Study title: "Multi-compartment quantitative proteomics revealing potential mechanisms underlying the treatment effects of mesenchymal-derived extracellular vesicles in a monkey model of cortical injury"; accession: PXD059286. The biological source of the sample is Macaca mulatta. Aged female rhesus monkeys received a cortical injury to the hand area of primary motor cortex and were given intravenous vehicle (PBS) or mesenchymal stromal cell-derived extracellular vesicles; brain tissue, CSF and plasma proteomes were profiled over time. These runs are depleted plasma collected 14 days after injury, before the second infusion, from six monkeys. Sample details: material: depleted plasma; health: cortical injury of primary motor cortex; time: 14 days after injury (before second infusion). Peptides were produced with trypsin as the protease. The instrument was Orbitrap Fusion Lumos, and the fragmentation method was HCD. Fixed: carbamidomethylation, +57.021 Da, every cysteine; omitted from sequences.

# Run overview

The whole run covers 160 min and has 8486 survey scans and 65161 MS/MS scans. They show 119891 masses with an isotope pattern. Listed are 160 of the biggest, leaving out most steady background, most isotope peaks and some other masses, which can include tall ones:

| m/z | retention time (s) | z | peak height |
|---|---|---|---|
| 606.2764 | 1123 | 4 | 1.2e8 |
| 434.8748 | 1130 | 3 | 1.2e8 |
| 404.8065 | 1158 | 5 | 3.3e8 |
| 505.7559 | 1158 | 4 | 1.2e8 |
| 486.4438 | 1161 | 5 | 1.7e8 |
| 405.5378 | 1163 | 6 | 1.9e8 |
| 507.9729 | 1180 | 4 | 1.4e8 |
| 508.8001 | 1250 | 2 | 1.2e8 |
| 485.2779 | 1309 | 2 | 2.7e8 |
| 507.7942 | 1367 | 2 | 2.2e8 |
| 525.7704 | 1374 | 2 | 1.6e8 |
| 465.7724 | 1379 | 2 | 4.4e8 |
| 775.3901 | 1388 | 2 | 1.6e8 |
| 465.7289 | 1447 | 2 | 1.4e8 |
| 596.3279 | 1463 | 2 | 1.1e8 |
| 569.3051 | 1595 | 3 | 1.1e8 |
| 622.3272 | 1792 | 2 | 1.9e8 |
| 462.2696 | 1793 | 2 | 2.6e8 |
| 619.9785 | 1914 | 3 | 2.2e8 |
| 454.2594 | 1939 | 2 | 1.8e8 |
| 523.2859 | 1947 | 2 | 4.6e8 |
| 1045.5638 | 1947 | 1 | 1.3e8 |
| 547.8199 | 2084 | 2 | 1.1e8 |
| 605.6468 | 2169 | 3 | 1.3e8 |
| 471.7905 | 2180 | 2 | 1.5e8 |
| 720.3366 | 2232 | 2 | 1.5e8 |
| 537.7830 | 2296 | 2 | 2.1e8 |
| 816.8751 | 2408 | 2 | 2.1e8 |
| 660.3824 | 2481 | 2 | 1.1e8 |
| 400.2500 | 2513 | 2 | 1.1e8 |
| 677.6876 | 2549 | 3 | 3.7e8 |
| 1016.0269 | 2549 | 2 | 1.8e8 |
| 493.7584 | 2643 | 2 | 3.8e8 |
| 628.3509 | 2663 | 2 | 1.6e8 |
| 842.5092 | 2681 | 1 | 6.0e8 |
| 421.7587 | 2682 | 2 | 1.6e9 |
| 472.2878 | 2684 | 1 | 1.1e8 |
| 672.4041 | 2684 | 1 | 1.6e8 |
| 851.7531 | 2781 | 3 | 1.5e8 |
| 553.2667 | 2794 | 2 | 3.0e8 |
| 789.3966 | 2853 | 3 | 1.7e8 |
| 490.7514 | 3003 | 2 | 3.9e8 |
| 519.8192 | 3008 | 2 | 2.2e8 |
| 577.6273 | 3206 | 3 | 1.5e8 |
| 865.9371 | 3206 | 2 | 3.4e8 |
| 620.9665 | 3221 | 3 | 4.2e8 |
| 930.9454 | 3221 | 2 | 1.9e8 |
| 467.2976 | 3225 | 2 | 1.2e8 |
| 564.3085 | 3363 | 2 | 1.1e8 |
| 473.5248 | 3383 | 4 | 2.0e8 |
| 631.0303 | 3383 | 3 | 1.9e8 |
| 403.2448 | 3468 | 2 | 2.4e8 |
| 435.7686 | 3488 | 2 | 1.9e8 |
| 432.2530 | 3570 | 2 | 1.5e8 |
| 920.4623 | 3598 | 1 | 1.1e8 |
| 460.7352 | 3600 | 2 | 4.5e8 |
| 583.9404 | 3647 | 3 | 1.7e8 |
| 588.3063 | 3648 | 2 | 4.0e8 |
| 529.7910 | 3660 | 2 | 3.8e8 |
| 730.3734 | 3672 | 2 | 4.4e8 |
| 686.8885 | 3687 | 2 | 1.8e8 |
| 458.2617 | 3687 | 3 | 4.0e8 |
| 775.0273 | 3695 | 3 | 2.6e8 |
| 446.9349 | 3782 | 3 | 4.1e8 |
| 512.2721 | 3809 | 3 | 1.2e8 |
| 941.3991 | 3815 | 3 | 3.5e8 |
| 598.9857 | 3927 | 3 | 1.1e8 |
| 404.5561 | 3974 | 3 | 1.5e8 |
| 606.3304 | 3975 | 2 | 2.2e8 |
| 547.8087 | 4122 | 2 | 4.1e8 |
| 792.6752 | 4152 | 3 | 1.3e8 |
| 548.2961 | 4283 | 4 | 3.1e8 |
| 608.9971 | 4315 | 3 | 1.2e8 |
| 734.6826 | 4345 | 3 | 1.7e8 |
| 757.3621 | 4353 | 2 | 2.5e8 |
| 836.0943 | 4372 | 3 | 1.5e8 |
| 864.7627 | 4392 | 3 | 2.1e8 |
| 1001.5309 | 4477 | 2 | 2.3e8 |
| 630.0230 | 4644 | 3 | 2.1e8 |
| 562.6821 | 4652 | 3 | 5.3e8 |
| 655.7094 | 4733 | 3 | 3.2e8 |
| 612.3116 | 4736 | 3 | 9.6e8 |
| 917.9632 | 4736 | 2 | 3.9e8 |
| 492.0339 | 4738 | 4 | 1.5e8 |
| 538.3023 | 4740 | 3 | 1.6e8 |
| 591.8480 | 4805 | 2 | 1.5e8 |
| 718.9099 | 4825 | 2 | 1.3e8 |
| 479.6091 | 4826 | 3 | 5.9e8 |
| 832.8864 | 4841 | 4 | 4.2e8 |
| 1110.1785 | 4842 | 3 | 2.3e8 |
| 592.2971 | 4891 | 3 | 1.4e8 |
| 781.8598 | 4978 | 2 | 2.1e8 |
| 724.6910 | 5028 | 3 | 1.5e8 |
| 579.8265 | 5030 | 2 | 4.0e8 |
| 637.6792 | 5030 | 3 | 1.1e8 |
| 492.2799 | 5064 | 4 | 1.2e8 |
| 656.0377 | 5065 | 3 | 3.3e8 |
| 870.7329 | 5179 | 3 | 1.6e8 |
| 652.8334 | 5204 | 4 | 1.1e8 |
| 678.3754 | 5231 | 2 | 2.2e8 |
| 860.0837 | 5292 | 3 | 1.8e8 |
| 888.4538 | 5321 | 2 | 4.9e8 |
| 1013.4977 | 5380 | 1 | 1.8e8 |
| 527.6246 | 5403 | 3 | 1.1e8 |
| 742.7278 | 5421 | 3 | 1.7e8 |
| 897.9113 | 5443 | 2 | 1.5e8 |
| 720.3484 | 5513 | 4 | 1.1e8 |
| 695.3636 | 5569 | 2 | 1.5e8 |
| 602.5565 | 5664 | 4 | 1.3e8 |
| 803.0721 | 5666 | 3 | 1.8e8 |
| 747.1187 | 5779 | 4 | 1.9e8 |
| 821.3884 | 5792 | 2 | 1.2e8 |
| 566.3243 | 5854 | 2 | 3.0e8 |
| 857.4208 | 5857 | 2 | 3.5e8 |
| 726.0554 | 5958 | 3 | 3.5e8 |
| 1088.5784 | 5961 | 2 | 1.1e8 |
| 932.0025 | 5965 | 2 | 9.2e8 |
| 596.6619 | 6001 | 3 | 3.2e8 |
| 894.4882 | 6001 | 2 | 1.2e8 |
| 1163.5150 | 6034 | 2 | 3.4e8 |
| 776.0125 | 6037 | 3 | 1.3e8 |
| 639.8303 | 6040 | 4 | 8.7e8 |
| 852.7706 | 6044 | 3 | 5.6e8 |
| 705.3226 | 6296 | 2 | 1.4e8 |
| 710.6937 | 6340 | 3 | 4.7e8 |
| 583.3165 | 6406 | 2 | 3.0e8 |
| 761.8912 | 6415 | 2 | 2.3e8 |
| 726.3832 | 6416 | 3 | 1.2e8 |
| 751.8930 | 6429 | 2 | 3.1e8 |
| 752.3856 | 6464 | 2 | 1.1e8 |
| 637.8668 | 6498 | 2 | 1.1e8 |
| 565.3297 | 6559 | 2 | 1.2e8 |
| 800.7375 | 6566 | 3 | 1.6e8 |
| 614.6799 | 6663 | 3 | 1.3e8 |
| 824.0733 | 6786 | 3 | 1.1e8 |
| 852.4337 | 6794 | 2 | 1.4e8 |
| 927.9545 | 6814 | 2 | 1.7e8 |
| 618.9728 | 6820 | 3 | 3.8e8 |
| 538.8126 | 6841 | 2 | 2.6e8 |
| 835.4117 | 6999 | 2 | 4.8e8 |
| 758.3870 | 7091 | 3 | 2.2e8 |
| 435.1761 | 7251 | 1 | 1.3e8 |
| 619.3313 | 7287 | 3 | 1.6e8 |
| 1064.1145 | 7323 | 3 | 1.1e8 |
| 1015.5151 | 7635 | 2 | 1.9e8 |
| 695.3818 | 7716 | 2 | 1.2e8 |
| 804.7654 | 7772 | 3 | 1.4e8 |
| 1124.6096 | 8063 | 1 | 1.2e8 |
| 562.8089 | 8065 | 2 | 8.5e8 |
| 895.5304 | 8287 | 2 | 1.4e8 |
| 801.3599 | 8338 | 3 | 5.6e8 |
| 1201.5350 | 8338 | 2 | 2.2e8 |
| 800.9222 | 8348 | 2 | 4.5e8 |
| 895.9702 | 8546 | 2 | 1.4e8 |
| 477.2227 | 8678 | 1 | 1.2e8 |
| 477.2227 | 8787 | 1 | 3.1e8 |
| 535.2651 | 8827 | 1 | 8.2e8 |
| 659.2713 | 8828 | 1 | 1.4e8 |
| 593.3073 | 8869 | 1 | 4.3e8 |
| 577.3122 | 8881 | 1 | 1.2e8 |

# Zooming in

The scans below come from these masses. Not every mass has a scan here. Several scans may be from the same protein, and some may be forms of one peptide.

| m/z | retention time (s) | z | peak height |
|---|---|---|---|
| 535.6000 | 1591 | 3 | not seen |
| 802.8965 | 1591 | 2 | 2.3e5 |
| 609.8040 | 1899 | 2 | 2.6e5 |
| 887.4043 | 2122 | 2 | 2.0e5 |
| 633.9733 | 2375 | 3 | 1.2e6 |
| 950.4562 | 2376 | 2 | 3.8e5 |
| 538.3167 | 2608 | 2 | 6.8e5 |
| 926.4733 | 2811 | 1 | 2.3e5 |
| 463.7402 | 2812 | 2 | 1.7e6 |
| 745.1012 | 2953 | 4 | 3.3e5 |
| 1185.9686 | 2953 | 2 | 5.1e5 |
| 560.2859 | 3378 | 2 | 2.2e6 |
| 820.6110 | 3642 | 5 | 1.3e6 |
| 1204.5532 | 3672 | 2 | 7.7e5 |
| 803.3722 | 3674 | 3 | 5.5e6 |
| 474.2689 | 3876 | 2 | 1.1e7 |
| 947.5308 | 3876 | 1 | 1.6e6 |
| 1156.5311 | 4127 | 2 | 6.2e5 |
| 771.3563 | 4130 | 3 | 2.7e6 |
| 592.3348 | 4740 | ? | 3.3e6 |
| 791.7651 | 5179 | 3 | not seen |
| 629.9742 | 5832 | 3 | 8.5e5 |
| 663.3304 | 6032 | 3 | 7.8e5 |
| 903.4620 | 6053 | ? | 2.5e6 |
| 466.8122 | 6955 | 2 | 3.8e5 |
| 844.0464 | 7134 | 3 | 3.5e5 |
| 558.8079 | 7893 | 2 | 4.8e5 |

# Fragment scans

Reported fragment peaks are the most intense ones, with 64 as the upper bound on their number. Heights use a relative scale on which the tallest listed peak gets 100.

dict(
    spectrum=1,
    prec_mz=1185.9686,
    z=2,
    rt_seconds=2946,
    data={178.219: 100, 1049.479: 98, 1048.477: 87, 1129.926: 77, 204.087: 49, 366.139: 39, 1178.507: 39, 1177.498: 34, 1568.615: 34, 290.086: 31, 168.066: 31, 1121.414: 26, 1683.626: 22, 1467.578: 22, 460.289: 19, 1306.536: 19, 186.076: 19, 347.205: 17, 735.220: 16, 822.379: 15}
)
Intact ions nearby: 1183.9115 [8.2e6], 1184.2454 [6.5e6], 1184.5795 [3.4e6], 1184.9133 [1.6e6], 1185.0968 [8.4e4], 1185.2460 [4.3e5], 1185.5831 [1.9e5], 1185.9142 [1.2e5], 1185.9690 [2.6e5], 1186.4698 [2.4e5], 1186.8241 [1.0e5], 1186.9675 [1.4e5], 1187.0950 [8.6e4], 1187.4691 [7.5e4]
Ions assigned: 347.205 -> y3 | 460.289 -> y4 | 822.379 -> y7 | 1048.477 -> y9 | 1049.479 -> y9 M+1
Peptide: IPGTCCDTCEEPECSDITAR
Probability correct: 90%
From: von Willebrand factor (VWF, F5XVB6)

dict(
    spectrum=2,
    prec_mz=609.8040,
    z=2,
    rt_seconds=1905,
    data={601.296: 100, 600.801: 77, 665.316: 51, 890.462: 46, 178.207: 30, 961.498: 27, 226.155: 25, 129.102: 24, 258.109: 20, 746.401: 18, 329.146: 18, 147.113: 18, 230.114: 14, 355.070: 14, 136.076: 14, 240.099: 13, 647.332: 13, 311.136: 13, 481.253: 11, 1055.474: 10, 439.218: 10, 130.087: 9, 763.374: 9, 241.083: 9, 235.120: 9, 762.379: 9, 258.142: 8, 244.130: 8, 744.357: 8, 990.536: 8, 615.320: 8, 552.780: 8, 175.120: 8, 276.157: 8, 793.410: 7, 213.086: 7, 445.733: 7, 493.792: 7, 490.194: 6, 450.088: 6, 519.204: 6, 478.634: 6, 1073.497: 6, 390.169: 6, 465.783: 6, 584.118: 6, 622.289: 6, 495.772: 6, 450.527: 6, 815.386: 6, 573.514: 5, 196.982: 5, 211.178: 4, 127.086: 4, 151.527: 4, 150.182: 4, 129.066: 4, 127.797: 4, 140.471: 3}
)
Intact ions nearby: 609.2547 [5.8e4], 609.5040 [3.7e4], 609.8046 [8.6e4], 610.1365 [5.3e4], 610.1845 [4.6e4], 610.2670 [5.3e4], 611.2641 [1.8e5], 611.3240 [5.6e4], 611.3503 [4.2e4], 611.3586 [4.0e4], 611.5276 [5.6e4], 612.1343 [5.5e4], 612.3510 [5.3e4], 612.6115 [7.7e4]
Ions assigned: 147.113 -> y1 | 276.157 -> y2 | 439.218 -> y3 | 665.316 -> y5 | 793.410 -> y6 | 890.462 -> y7 | 445.733 -> y7++ | 961.498 -> y8 | 481.253 -> y8++ | 258.109 -> b2 | 329.146 -> b3 | 129.102 -> y1-H2O | 130.087 -> y1-NH3 | 258.142 -> y2-H2O | 240.099 -> b2-H2O | 241.083 -> b2-NH3 | 311.136 -> b3-H2O | 762.379 -> b7-H2O | 1055.474 -> b9-NH3 | 230.114 -> a2 | 600.801 -> parent-H2O++ | 601.296 -> parent-NH3++ | 226.155 -> int(PK) | 390.169 -> int(PEY) | 744.357 -> int(PKPEYE) | 136.076 -> Y immonium
Peptide: QEAPKPEYEK
Probability correct: 99%
From: Complement component 4 binding protein beta (C4BPB, F6XIH5)

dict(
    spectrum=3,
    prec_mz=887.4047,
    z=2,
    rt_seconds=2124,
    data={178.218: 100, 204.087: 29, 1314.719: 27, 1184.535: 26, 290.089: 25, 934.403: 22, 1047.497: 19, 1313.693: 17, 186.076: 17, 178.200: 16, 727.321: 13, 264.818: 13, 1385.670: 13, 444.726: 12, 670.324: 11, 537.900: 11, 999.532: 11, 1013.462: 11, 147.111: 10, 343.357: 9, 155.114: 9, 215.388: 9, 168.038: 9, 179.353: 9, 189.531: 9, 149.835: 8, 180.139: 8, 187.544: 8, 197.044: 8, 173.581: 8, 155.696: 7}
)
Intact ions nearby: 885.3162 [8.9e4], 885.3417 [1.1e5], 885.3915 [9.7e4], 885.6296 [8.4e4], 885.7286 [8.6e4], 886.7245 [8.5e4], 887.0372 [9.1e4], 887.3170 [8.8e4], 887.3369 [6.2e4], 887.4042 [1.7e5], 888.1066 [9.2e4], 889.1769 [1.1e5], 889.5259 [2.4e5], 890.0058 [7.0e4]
Ions assigned: 934.403 -> y7 | 1047.497 -> y8 | 1184.535 -> y9 | 727.321 -> b6
Peptide: TCQSLHINEVCQER
Probability correct: 60%
From: von Willebrand factor (VWF, F5XVB6), if the peptide is right

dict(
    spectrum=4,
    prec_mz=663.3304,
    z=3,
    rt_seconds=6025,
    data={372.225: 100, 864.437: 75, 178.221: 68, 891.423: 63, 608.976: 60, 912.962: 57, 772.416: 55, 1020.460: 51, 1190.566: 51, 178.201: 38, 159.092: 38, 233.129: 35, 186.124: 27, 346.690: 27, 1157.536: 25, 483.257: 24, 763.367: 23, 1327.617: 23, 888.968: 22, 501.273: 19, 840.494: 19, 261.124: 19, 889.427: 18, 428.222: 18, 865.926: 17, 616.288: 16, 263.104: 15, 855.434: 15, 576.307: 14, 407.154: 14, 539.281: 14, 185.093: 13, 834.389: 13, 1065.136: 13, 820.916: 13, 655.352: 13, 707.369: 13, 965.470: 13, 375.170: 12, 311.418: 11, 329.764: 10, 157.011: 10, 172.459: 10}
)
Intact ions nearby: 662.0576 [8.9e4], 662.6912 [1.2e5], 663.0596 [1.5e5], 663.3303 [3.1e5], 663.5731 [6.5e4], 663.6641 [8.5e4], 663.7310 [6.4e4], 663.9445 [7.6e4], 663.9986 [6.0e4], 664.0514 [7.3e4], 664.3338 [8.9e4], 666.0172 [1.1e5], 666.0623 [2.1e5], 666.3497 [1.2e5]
Ions assigned: 372.225 -> y4 | 501.273 -> y5 | 616.288 -> y6 | 763.367 -> y7 | 834.389 -> y8 | 891.423 -> y9 | 1020.460 -> y10 | 1190.566 -> y12 | 1327.617 -> y13 | 820.916 -> y16++ | 864.437 -> y17++ | 912.962 -> y18++ | 608.976 -> y18+++ | 261.124 -> b2 | 855.434 -> b8 | 428.222 -> b8++ | 483.257 -> y5-H2O | 233.129 -> a2 | 185.093 -> int(PS) | 263.104 -> int(FD)
Peptide: YPSLSIHGIEGAFDEPGAK
Probability correct: 99%
From: Carnosine dipeptidase 1 (CNDP1, A0A1D5RC16)

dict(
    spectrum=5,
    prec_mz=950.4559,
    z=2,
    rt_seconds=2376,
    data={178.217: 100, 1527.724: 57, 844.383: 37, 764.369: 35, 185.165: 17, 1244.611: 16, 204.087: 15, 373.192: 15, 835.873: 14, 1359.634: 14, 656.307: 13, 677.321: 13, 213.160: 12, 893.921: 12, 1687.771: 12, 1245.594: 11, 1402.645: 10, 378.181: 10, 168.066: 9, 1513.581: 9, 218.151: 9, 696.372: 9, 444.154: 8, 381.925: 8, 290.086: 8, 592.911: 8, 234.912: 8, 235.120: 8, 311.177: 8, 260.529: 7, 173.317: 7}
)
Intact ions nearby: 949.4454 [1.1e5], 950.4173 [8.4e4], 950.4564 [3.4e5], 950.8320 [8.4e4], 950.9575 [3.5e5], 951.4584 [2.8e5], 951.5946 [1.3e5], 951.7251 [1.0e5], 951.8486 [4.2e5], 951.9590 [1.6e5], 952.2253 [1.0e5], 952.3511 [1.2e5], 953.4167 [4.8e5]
Ions assigned: 218.151 -> y2 | 378.181 -> y3 | 1244.611 -> y11 | 1359.634 -> y12 | 1527.724 -> y14 | 764.369 -> y14++ | 1687.771 -> y15 | 844.383 -> y15++ | 893.921 -> y16++ | 213.160 -> b2 | 373.192 -> b3 | 656.307 -> b6 | 835.873 -> y15-NH3++ | 185.165 -> a2 | 444.154 -> int(CPAD)
Peptide: LVCPADNPRAEGLECAK
Probability correct: 99%
From: von Willebrand factor (VWF, F5XVB6)

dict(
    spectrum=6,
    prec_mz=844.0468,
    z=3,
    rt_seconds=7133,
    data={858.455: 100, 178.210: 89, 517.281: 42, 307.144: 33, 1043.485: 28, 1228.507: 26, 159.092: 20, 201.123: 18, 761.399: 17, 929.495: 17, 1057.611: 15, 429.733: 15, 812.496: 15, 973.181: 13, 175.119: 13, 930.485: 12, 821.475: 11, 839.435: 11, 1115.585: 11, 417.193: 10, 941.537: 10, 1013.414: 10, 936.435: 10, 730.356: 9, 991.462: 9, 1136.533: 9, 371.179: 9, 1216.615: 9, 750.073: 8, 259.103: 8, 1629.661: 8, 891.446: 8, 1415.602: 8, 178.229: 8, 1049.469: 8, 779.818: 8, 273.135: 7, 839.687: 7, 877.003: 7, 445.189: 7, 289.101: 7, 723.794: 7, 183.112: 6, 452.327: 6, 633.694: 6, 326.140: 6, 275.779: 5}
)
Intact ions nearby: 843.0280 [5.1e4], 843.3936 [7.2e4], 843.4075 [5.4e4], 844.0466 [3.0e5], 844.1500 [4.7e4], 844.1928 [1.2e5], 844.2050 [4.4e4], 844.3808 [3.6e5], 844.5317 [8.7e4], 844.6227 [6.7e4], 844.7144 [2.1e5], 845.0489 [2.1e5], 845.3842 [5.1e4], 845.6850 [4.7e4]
Ions assigned: 307.144 -> y2 | 517.281 -> y4 | 761.399 -> y6 | 858.455 -> y7 | 429.733 -> y7++ | 929.495 -> y8 | 1115.585 -> y9 | 1216.615 -> y10 | 1043.485 -> y17++ | 1136.533 -> y18++ | 259.103 -> b3 | 445.189 -> b4 | 991.462 -> y16-NH3++ | 417.193 -> a4 | 371.179 -> int(PIC) | 159.092 -> W immonium
Peptide: GSNWSQCLEDHTWAPPFPICK
Probability correct: 90%
From: Complement component 4 binding protein beta (C4BPB, F6XIH5)

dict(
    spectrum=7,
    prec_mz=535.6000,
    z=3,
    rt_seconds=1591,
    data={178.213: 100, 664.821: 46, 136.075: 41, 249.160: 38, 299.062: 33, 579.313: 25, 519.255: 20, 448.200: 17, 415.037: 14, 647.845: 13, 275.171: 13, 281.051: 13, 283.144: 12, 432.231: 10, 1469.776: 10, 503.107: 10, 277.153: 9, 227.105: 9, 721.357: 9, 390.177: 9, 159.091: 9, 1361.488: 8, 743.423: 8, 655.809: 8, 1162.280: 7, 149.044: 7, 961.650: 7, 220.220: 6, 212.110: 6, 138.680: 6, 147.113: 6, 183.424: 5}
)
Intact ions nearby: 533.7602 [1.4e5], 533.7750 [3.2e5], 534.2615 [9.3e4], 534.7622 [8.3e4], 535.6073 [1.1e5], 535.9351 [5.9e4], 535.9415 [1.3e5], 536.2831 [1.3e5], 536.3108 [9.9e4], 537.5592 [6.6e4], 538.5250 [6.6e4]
Ions assigned: 147.113 -> y1 | 743.423 -> y8 | 664.821 -> y13++ | 721.357 -> y14++ | 277.153 -> b2 | 432.231 -> y9-NH3++ | 655.809 -> y13-H2O++ | 249.160 -> a2 | 136.075 -> Y immonium
Peptide: YLTSEMHGARPGASK
Probability correct: 90%
From: von Willebrand factor (VWF, F5XVB6)

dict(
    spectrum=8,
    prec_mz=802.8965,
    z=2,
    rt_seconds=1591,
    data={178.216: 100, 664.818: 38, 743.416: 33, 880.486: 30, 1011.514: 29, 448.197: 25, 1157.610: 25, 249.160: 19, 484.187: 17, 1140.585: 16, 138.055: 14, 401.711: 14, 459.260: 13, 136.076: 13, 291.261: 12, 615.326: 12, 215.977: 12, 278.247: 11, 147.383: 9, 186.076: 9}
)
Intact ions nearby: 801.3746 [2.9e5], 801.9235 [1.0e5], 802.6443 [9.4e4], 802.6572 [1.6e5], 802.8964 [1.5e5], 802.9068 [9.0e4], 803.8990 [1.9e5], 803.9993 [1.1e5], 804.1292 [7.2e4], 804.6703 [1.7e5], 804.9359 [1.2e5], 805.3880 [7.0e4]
Ions assigned: 459.260 -> y5 | 743.416 -> y8 | 880.486 -> y9 | 1011.514 -> y10 | 664.818 -> y13++ | 249.160 -> a2 | 136.076 -> Y immonium
Peptide: YLTSEMHGARPGASK
Probability correct: 90%
From: von Willebrand factor (VWF, F5XVB6)

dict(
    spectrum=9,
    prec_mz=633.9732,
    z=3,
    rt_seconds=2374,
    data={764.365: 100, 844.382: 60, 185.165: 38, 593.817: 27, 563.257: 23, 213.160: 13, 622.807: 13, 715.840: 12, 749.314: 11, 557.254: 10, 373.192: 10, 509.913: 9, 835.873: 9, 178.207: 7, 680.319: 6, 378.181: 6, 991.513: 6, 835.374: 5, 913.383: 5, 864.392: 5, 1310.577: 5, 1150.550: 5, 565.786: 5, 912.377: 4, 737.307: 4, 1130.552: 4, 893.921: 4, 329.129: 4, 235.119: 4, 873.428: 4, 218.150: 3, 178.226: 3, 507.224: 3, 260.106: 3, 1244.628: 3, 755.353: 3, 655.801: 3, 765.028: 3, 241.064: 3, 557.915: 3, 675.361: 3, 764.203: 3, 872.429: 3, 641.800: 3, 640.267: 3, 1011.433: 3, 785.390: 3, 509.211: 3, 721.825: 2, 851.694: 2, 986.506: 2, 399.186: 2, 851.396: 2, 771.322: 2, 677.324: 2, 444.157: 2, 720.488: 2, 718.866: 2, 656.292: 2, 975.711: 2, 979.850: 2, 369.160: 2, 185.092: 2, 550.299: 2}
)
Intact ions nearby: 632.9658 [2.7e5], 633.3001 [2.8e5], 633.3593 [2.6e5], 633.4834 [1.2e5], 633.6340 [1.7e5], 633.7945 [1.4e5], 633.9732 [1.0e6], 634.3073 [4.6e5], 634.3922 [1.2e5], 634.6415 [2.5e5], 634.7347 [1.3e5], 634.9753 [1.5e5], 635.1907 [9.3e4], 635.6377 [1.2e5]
The same neutral mass as scan 5, in a different charge state and at about the same time. Recurring here: scan 5's b2, b3, y2, y3, y14++, y15++ and y16++.
Ions assigned: 218.150 -> y2 | 378.181 -> y3 | 507.224 -> y4 | 677.324 -> y6 | 565.786 -> y10++ | 622.807 -> y11++ | 680.319 -> y12++ | 715.840 -> y13++ | 764.365 -> y14++ | 509.913 -> y14+++ | 844.382 -> y15++ | 563.257 -> y15+++ | 893.921 -> y16++ | 213.160 -> b2 | 373.192 -> b3 | 755.353 -> y14-H2O++ | 835.374 -> y15-H2O++ | 835.873 -> y15-NH3++ | 185.165 -> a2 | 260.106 -> int(VC) | 329.129 -> int(CPA) | 444.157 -> int(CPAD)
Peptide: LVCPADNPRAEGLECAK
Probability correct: 99%
From: von Willebrand factor (VWF, F5XVB6)

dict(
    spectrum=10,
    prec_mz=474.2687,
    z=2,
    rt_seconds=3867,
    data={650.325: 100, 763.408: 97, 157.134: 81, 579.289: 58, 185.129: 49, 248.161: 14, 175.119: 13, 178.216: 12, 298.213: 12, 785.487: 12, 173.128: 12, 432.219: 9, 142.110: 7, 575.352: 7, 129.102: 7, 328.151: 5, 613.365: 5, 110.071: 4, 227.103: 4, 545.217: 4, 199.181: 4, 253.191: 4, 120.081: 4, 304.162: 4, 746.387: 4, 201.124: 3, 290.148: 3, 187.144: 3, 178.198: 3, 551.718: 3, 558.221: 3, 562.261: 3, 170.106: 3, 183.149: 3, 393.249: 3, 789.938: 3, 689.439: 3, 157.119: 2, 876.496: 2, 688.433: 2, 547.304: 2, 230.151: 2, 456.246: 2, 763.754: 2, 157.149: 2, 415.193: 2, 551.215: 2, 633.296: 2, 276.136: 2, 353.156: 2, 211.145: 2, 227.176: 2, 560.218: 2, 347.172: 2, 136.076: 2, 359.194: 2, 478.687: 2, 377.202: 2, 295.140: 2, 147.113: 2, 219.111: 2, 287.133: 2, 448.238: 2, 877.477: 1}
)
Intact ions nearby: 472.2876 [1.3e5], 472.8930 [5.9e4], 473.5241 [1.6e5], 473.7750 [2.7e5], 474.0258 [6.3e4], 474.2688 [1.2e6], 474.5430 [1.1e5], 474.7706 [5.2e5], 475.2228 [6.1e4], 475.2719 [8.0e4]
Ions assigned: 175.119 -> y1 | 304.162 -> y2 | 432.219 -> y3 | 579.289 -> y4 | 290.148 -> y4++ | 650.325 -> y5 | 763.408 -> y6 | 876.496 -> y7 | 185.129 -> b2 | 298.213 -> b3 | 287.133 -> y2-NH3 | 415.193 -> y3-NH3 | 562.261 -> y4-NH3 | 633.296 -> y5-NH3 | 746.387 -> y6-NH3 | 157.134 -> a2 | 199.181 -> int(LL-CO) | 219.111 -> int(AF) | 227.176 -> int(LL) | 276.136 -> int(FQ) | 347.172 -> int(AFQ) | 120.081 -> F immonium
Peptide: ALLAFQER
Probability correct: 99%
From: Complement component 4 binding protein beta (C4BPB, F6XIH5)

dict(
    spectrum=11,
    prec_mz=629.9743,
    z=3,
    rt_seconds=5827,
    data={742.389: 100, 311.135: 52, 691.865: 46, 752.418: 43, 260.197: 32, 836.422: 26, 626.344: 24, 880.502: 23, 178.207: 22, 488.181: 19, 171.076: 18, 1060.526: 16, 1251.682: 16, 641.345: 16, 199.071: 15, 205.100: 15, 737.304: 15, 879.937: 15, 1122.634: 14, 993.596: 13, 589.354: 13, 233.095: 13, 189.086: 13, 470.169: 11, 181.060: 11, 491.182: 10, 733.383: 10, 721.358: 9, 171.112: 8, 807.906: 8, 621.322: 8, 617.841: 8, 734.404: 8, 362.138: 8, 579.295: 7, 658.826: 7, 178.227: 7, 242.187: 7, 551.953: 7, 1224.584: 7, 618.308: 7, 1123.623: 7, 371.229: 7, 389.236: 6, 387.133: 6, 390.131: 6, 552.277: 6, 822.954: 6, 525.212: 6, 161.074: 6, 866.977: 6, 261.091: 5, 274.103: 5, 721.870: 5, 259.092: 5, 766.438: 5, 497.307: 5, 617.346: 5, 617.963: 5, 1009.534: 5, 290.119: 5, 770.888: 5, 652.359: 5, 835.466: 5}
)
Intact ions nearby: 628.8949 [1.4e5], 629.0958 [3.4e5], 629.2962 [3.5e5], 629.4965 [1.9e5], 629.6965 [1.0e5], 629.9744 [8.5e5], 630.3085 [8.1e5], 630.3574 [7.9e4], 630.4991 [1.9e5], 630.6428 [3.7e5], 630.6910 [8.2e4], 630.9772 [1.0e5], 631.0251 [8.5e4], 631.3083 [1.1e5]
Ions assigned: 260.197 -> y2 | 389.236 -> y3 | 589.354 -> y5 | 752.418 -> y6 | 993.596 -> y8 | 497.307 -> y8++ | 1122.634 -> y9 | 1251.682 -> y10 | 626.344 -> y10++ | 691.865 -> y11++ | 742.389 -> y12++ | 807.906 -> y13++ | 836.422 -> y14++ | 879.937 -> y15++ | 274.103 -> b3 | 242.187 -> y2-H2O | 371.229 -> y3-H2O | 734.404 -> y6-H2O | 733.383 -> y12-H2O++ | 199.071 -> b2-H2O | 387.133 -> b4-H2O | 488.181 -> b5-H2O | 189.086 -> a2 | 205.100 -> int(MT-CO) | 233.095 -> int(MT) | 259.092 -> int(EE) | 261.091 -> int(ME) | 290.119 -> int(GMT) | 362.138 -> int(TME) | 390.131 -> int(MEE) | 491.182 -> int(TMEE)
Peptide: ESGMTMEELKYSLELK
Probability correct: 99%
From: Complement component 4 binding protein beta (C4BPB, F6XIH5)

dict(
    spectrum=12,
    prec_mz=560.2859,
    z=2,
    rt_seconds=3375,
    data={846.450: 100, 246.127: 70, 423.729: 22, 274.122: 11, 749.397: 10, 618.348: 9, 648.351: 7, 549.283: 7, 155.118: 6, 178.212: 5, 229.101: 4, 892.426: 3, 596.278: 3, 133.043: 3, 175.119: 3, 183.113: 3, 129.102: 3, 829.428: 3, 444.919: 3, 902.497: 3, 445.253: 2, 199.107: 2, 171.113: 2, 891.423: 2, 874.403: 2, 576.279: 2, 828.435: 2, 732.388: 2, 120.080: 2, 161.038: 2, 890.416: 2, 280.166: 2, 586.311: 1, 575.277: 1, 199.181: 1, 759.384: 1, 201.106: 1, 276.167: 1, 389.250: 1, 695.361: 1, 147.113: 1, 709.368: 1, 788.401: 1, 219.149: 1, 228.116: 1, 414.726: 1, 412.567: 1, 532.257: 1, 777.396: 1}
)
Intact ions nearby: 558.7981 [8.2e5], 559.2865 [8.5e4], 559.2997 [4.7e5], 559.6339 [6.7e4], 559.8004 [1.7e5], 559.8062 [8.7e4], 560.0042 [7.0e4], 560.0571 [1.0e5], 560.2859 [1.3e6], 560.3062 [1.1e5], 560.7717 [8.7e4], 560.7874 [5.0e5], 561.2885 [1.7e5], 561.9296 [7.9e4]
Ions assigned: 175.119 -> y1 | 389.250 -> y3 | 549.283 -> y4 | 648.351 -> y5 | 749.397 -> y6 | 846.450 -> y7 | 423.729 -> y7++ | 274.122 -> b2 | 532.257 -> y4-NH3 | 828.435 -> y7-H2O | 829.428 -> y7-NH3 | 414.726 -> y7-H2O++ | 133.043 -> a1 | 246.127 -> a2 | 171.113 -> int(PT-CO) | 199.107 -> int(PT)
Peptide: CLPTVCTIR
Probability correct: 99%
From: von Willebrand factor (VWF, F5XVB6)

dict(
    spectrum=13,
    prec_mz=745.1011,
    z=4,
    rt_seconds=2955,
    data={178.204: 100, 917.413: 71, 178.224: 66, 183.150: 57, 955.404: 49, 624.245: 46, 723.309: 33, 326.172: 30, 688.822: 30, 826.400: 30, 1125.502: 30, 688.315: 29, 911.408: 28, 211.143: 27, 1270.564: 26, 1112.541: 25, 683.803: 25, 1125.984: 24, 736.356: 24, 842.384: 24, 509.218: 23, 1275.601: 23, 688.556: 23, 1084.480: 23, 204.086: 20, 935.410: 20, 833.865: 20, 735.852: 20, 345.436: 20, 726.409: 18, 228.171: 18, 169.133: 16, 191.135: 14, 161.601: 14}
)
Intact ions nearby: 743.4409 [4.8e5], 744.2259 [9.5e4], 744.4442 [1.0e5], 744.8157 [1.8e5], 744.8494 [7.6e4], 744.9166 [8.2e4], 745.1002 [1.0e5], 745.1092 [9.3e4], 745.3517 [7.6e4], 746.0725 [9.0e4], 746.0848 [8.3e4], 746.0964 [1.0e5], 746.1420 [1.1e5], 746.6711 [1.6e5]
Ions assigned: 509.218 -> y4 | 624.245 -> y5 | 723.309 -> y6 | 955.404 -> y8 | 842.384 -> y14++ | 1125.502 -> y19++ | 228.171 -> b2 | 833.865 -> y14-NH3++ | 211.143 -> b2-NH3 | 1275.601 -> b12-H2O | 326.172 -> int(PLD)
Peptide: KVPLDSSPATCHNNLMKQTMVDSSCR as its M+1 isotope
Probability correct: 90%
From: von Willebrand factor (VWF, F5XVB6)

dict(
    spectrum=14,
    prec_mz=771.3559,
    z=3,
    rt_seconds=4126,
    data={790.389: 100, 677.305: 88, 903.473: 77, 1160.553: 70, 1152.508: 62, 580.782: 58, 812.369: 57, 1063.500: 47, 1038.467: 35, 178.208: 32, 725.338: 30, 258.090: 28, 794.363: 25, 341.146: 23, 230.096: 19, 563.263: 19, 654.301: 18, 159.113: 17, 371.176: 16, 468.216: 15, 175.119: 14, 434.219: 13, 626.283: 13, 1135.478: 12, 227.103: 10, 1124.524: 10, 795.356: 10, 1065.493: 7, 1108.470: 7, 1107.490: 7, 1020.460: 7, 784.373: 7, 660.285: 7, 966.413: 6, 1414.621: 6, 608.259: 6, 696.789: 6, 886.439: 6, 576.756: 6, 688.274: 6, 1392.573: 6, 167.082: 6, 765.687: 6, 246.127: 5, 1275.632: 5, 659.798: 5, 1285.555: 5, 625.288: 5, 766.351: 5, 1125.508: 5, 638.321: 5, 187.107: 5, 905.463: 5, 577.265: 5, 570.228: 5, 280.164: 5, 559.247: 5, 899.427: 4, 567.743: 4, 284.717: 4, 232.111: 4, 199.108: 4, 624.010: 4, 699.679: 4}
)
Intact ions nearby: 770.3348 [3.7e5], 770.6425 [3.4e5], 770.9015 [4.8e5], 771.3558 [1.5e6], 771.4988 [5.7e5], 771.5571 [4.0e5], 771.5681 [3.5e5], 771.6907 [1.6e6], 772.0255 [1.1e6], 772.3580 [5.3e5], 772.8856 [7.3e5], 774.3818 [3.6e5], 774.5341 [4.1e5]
Ions assigned: 175.119 -> y1 | 434.219 -> y3 | 563.263 -> y4 | 677.305 -> y5 | 790.389 -> y6 | 903.473 -> y7 | 1063.500 -> y8 | 1160.553 -> y9 | 580.782 -> y9++ | 794.363 -> y13++ | 187.107 -> b2 | 468.216 -> b5 | 654.301 -> b6 | 725.338 -> b7 | 812.369 -> b8 | 1038.467 -> b10 | 1152.508 -> b11 | 576.756 -> b11++ | 625.288 -> b12++ | 660.285 -> y5-NH3 | 886.439 -> y7-NH3 | 1020.460 -> b10-H2O | 1135.478 -> b11-NH3 | 1392.573 -> b13-NH3 | 696.789 -> b13-NH3++ | 159.113 -> a2 | 784.373 -> a8 | 765.687 -> parent-NH3+++ | 199.108 -> int(PE-CO) | 227.103 -> int(PE) | 230.096 -> int(PC-CO) | 258.090 -> int(PC) | 341.146 -> int(PEN) | 371.176 -> int(PCL)
Peptide: SVGSHWASPENPCLINECVR
Probability correct: 99%
From: von Willebrand factor (VWF, F5XVB6)

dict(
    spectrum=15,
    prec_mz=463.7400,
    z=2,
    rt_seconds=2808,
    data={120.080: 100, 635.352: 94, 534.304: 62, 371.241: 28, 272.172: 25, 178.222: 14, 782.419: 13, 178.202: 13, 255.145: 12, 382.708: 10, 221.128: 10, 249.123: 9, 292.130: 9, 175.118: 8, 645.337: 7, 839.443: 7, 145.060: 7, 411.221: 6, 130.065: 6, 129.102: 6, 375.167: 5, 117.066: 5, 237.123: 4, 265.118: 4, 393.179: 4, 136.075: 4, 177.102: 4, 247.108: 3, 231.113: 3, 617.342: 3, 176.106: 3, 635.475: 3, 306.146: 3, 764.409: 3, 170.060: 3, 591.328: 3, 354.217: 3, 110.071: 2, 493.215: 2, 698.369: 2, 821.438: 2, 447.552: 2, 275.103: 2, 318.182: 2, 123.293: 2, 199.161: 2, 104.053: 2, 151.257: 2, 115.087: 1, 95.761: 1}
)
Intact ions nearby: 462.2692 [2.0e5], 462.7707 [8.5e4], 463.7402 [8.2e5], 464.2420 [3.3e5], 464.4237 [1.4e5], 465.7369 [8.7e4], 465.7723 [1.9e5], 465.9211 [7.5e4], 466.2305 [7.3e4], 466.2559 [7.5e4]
Ions assigned: 175.118 -> y1 | 272.172 -> y2 | 371.241 -> y3 | 534.304 -> y4 | 635.352 -> y5 | 318.182 -> y5++ | 782.419 -> y6 | 839.443 -> y7 | 145.060 -> b2 | 292.130 -> b3 | 393.179 -> b4 | 255.145 -> y2-NH3 | 354.217 -> y3-NH3 | 617.342 -> y5-H2O | 764.409 -> y6-H2O | 382.708 -> y6-H2O++ | 821.438 -> y7-H2O | 411.221 -> y7-H2O++ | 375.167 -> b4-H2O | 117.066 -> a2 | 221.128 -> int(FT-CO) | 231.113 -> int(FT-H2O) | 237.123 -> int(TY-CO) | 247.108 -> int(TY-H2O) | 249.123 -> int(FT) | 265.118 -> int(TY) | 306.146 -> int(GFT) | 120.080 -> F immonium | 136.075 -> Y immonium
Peptide: SGFTYVPR
Probability correct: 99%
From: von Willebrand factor (VWF, F5XVB6)

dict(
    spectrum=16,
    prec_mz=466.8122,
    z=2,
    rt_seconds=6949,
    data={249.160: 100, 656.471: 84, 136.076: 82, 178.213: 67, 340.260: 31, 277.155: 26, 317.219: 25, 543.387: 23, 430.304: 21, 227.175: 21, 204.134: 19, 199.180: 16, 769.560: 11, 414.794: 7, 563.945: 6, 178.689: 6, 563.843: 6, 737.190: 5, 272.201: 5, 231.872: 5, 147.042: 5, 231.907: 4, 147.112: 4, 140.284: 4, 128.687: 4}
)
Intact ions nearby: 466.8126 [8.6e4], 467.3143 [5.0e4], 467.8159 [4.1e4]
Ions assigned: 147.112 -> y1 | 204.134 -> y2 | 317.219 -> y3 | 430.304 -> y4 | 543.387 -> y5 | 272.201 -> y5++ | 656.471 -> y6 | 769.560 -> y7 | 277.155 -> b2 | 249.160 -> a2 | 199.180 -> int(II-CO) | 227.175 -> int(II) | 340.260 -> int(IIL) | 136.076 -> Y immonium
Peptide: YIILLLGK
Probability correct: 98%
From: von Willebrand factor (VWF, F5XVB6)

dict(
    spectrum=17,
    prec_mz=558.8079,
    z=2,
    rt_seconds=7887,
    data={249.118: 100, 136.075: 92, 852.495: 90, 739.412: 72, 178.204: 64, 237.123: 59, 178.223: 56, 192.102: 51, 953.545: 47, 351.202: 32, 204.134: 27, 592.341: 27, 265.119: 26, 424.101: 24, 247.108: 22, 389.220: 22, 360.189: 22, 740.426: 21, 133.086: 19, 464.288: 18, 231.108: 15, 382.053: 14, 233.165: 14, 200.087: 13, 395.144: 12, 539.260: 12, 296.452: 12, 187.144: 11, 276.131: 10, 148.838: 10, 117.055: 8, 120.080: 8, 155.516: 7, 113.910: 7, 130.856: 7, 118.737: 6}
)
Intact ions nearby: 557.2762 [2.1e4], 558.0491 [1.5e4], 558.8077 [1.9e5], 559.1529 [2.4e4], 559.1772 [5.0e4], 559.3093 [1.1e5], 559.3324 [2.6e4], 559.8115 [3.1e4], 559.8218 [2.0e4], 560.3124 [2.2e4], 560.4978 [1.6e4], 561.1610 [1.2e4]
Ions assigned: 204.134 -> y2 | 351.202 -> y3 | 464.288 -> y4 | 592.341 -> y5 | 739.412 -> y6 | 852.495 -> y7 | 953.545 -> y8 | 265.119 -> b2 | 247.108 -> b2-H2O | 360.189 -> b3-H2O | 237.123 -> a2 | 389.220 -> int(LFQ) | 120.080 -> F immonium | 136.075 -> Y immonium
Peptide: YTLFQIFGK
Probability correct: 99%
From: von Willebrand factor (VWF, F5XVB6)

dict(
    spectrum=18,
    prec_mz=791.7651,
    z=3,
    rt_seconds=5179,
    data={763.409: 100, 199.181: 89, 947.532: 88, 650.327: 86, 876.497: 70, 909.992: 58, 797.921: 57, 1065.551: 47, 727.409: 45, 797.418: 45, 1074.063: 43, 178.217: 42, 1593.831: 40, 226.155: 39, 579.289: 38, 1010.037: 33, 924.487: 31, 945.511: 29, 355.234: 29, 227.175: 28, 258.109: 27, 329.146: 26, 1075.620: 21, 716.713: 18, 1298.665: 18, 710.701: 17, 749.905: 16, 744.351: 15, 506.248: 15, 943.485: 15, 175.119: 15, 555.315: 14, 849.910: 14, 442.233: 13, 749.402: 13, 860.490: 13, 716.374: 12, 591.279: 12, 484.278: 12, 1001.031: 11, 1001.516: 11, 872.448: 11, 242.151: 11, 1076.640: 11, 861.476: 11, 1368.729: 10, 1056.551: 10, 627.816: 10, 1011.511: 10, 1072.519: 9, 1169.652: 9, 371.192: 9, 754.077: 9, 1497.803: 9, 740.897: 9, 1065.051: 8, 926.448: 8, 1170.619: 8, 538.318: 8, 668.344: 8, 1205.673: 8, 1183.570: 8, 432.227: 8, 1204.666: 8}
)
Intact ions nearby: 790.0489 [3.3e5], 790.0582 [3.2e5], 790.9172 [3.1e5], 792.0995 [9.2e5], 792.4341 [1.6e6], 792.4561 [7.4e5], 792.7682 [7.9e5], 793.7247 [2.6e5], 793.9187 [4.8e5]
Compared with scan 10, the neutral mass is about 1425.75 Da heavier. The peaks in common include that scan's y1, y4, y5, y6 and y7.
Ions assigned: 175.119 -> y1 | 579.289 -> y4 | 650.327 -> y5 | 763.409 -> y6 | 876.497 -> y7 | 947.532 -> y8 | 1075.620 -> y9 | 538.318 -> y9++ | 1204.666 -> y10 | 1593.831 -> y13 | 797.418 -> y13++ | 909.992 -> y15++ | 945.511 -> y16++ | 1010.037 -> y17++ | 1074.063 -> y18++ | 716.374 -> y18+++ | 754.077 -> y19+++ | 227.175 -> b2 | 355.234 -> b3 | 484.278 -> b4 | 555.315 -> b5 | 1298.665 -> b11 | 1497.803 -> b13 | 749.402 -> b13++ | 1001.031 -> y17-H2O++ | 1001.516 -> y17-NH3++ | 1065.051 -> y18-H2O++ | 1065.551 -> y18-NH3++ | 860.490 -> b8-NH3 | 199.181 -> a2 | 226.155 -> int(PK) | 242.151 -> int(IQ) | 258.109 -> int(QE) | 329.146 -> int(QEA) | 371.192 -> int(IQE) | 442.233 -> int(IQEA) | 716.713 -> y18+++ M+1 | 749.905 -> b13++ M+1 | 797.921 -> y13++ M+1 | 1205.673 -> y10 M+1
Peptide: LIQEAPKPEYEKALLAFQER
Probability correct: 99%
From: Complement component 4 binding protein beta (C4BPB, F6XIH5)

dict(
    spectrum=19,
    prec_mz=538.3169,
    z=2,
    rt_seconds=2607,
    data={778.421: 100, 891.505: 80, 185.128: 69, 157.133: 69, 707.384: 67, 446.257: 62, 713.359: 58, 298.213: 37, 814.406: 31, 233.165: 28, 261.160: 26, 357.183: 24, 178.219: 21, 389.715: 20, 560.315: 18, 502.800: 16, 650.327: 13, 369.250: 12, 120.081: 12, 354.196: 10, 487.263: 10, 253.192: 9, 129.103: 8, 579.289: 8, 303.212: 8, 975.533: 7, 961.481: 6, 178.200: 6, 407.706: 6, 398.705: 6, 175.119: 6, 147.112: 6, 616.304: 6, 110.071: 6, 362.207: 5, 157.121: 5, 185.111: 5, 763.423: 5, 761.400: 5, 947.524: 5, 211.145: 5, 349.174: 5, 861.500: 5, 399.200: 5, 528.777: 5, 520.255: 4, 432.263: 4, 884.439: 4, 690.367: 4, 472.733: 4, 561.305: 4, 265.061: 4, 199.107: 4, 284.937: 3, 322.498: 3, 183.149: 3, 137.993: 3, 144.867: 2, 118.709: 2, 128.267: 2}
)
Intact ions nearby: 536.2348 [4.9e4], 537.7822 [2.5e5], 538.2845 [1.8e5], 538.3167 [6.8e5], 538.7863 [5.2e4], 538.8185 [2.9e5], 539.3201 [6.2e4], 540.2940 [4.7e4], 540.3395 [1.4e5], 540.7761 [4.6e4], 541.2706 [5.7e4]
Relative to scan 10, this peptide measures about 128.10 Da heavier. Recurring here: that scan's b2 and b3. Shifted by that mass, divided by the ion's charge: scan 10's y1 to 303.212 (y2 here), y3 to 560.315 (y4 here), y4 to 707.384 (y5 here), y4++ to 354.196 (y5++ here), y5 to 778.421 (y6 here).
Ions assigned: 147.112 -> y1 | 303.212 -> y2 | 560.315 -> y4 | 707.384 -> y5 | 354.196 -> y5++ | 778.421 -> y6 | 389.715 -> y6++ | 891.505 -> y7 | 446.257 -> y7++ | 502.800 -> y8++ | 185.128 -> b2 | 298.213 -> b3 | 369.250 -> b4 | 129.103 -> y1-H2O | 761.400 -> y6-NH3 | 157.133 -> a2 | 120.081 -> F immonium
Peptide: ALLAFQERK
Probability correct: 99%
From: Complement component 4 binding protein beta (C4BPB, F6XIH5)

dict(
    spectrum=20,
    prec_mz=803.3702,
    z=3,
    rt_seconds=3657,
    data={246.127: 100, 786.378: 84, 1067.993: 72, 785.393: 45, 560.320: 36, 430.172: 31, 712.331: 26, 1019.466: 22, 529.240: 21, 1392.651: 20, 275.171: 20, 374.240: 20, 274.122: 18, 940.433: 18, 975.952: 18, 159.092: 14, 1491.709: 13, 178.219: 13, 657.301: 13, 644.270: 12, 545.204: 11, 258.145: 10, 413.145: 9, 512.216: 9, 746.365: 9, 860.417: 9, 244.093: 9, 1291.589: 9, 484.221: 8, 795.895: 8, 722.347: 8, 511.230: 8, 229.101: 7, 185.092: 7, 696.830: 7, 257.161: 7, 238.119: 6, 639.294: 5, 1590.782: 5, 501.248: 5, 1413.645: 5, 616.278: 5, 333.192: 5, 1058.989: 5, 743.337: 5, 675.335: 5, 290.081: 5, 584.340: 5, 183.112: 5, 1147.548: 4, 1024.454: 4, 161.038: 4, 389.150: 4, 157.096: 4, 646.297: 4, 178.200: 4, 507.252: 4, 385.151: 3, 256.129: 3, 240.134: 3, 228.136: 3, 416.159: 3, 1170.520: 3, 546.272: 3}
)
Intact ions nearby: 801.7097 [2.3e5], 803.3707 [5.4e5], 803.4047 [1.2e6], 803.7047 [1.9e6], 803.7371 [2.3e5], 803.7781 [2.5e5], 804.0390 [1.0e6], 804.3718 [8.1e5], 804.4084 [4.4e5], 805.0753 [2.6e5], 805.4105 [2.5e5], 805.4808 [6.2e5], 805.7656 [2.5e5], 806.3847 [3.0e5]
Ions assigned: 333.192 -> y2 | 507.252 -> y4 | 722.347 -> y6 | 1147.548 -> y10 | 1291.589 -> y12 | 646.297 -> y12++ | 1392.651 -> y13 | 696.830 -> y13++ | 1491.709 -> y14 | 746.365 -> y14++ | 1590.782 -> y15 | 795.895 -> y15++ | 860.417 -> y16++ | 940.433 -> y17++ | 975.952 -> y18++ | 1019.466 -> y19++ | 1067.993 -> y20++ | 712.331 -> y20+++ | 274.122 -> b2 | 529.240 -> b5 | 786.378 -> b15++ | 1058.989 -> y20-H2O++ | 511.230 -> b5-H2O | 246.127 -> a2 | 501.248 -> a5 | 157.096 -> int(PS-CO) | 185.092 -> int(PS) | 238.119 -> int(PSA-H2O) | 240.134 -> int(VTG-H2O) | 256.129 -> int(PSA) | 258.145 -> int(VTG) | 290.081 -> int(CE) | 389.150 -> int(CEV) | 416.159 -> int(PSAC) | 545.204 -> int(PSACE) | 644.270 -> int(PSACEV) | 159.092 -> W immonium
Peptide: CLPSACEVVTGSPRGDSQSSWK
Probability correct: 99%
From: von Willebrand factor (VWF, F5XVB6)

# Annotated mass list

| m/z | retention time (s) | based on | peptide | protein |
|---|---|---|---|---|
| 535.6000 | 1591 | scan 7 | YLTSEMHGARPGASK | VWF |
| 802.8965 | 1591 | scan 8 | YLTSEMHGARPGASK | VWF |
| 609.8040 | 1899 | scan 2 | QEAPKPEYEK | C4BPB |
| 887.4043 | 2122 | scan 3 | TCQSLHINEVCQER (uncertain) | VWF, if the peptide is right |
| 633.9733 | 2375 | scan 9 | LVCPADNPRAEGLECAK | VWF |
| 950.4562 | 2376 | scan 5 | LVCPADNPRAEGLECAK | VWF |
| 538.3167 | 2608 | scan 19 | ALLAFQERK | C4BPB |
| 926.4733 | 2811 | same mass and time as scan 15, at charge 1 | SGFTYVPR | VWF |
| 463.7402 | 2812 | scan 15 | SGFTYVPR | VWF |
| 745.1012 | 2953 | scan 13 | KVPLDSSPATCHNNLMKQTMVDSSCR as its M+1 isotope | VWF |
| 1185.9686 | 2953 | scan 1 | IPGTCCDTCEEPECSDITAR | VWF |
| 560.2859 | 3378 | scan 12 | CLPTVCTIR | VWF |
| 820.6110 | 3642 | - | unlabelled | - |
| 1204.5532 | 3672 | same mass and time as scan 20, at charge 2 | CLPSACEVVTGSPRGDSQSSWK | VWF |
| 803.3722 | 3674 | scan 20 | CLPSACEVVTGSPRGDSQSSWK | VWF |
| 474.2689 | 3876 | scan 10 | ALLAFQER | C4BPB |
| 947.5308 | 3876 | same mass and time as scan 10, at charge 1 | ALLAFQER | C4BPB |
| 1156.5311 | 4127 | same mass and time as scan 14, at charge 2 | SVGSHWASPENPCLINECVR | VWF |
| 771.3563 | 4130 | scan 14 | SVGSHWASPENPCLINECVR | VWF |
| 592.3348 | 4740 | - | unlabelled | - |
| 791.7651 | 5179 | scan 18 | LIQEAPKPEYEKALLAFQER | C4BPB |
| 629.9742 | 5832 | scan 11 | ESGMTMEELKYSLELK | C4BPB |
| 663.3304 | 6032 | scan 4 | YPSLSIHGIEGAFDEPGAK | CNDP1 |
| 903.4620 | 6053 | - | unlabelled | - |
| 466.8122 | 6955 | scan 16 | YIILLLGK | VWF |
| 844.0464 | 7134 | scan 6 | GSNWSQCLEDHTWAPPFPICK | C4BPB |
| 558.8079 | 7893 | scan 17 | YTLFQIFGK | VWF |

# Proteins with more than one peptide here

- Scans 1, 5, 7, 8, 9, 12, 13, 14, 15, 16, 17 and 20: 10 peptides of von Willebrand factor (VWF, F5XVB6). These scans cover residues 774-790, 961-968, 1036-1061, 1363-1371, 1780-1794, 2479-2486, 2494-2535, 2644-2652 and 2711-2730 of its 2813 residues. Scan 3 may belong here too.
- Scans 2, 6, 10, 11, 18 and 19: 6 peptides of Complement component 4 binding protein beta (C4BPB, F6XIH5). These scans cover residues 115-135, 193-213 and 228-243 of its 252 residues.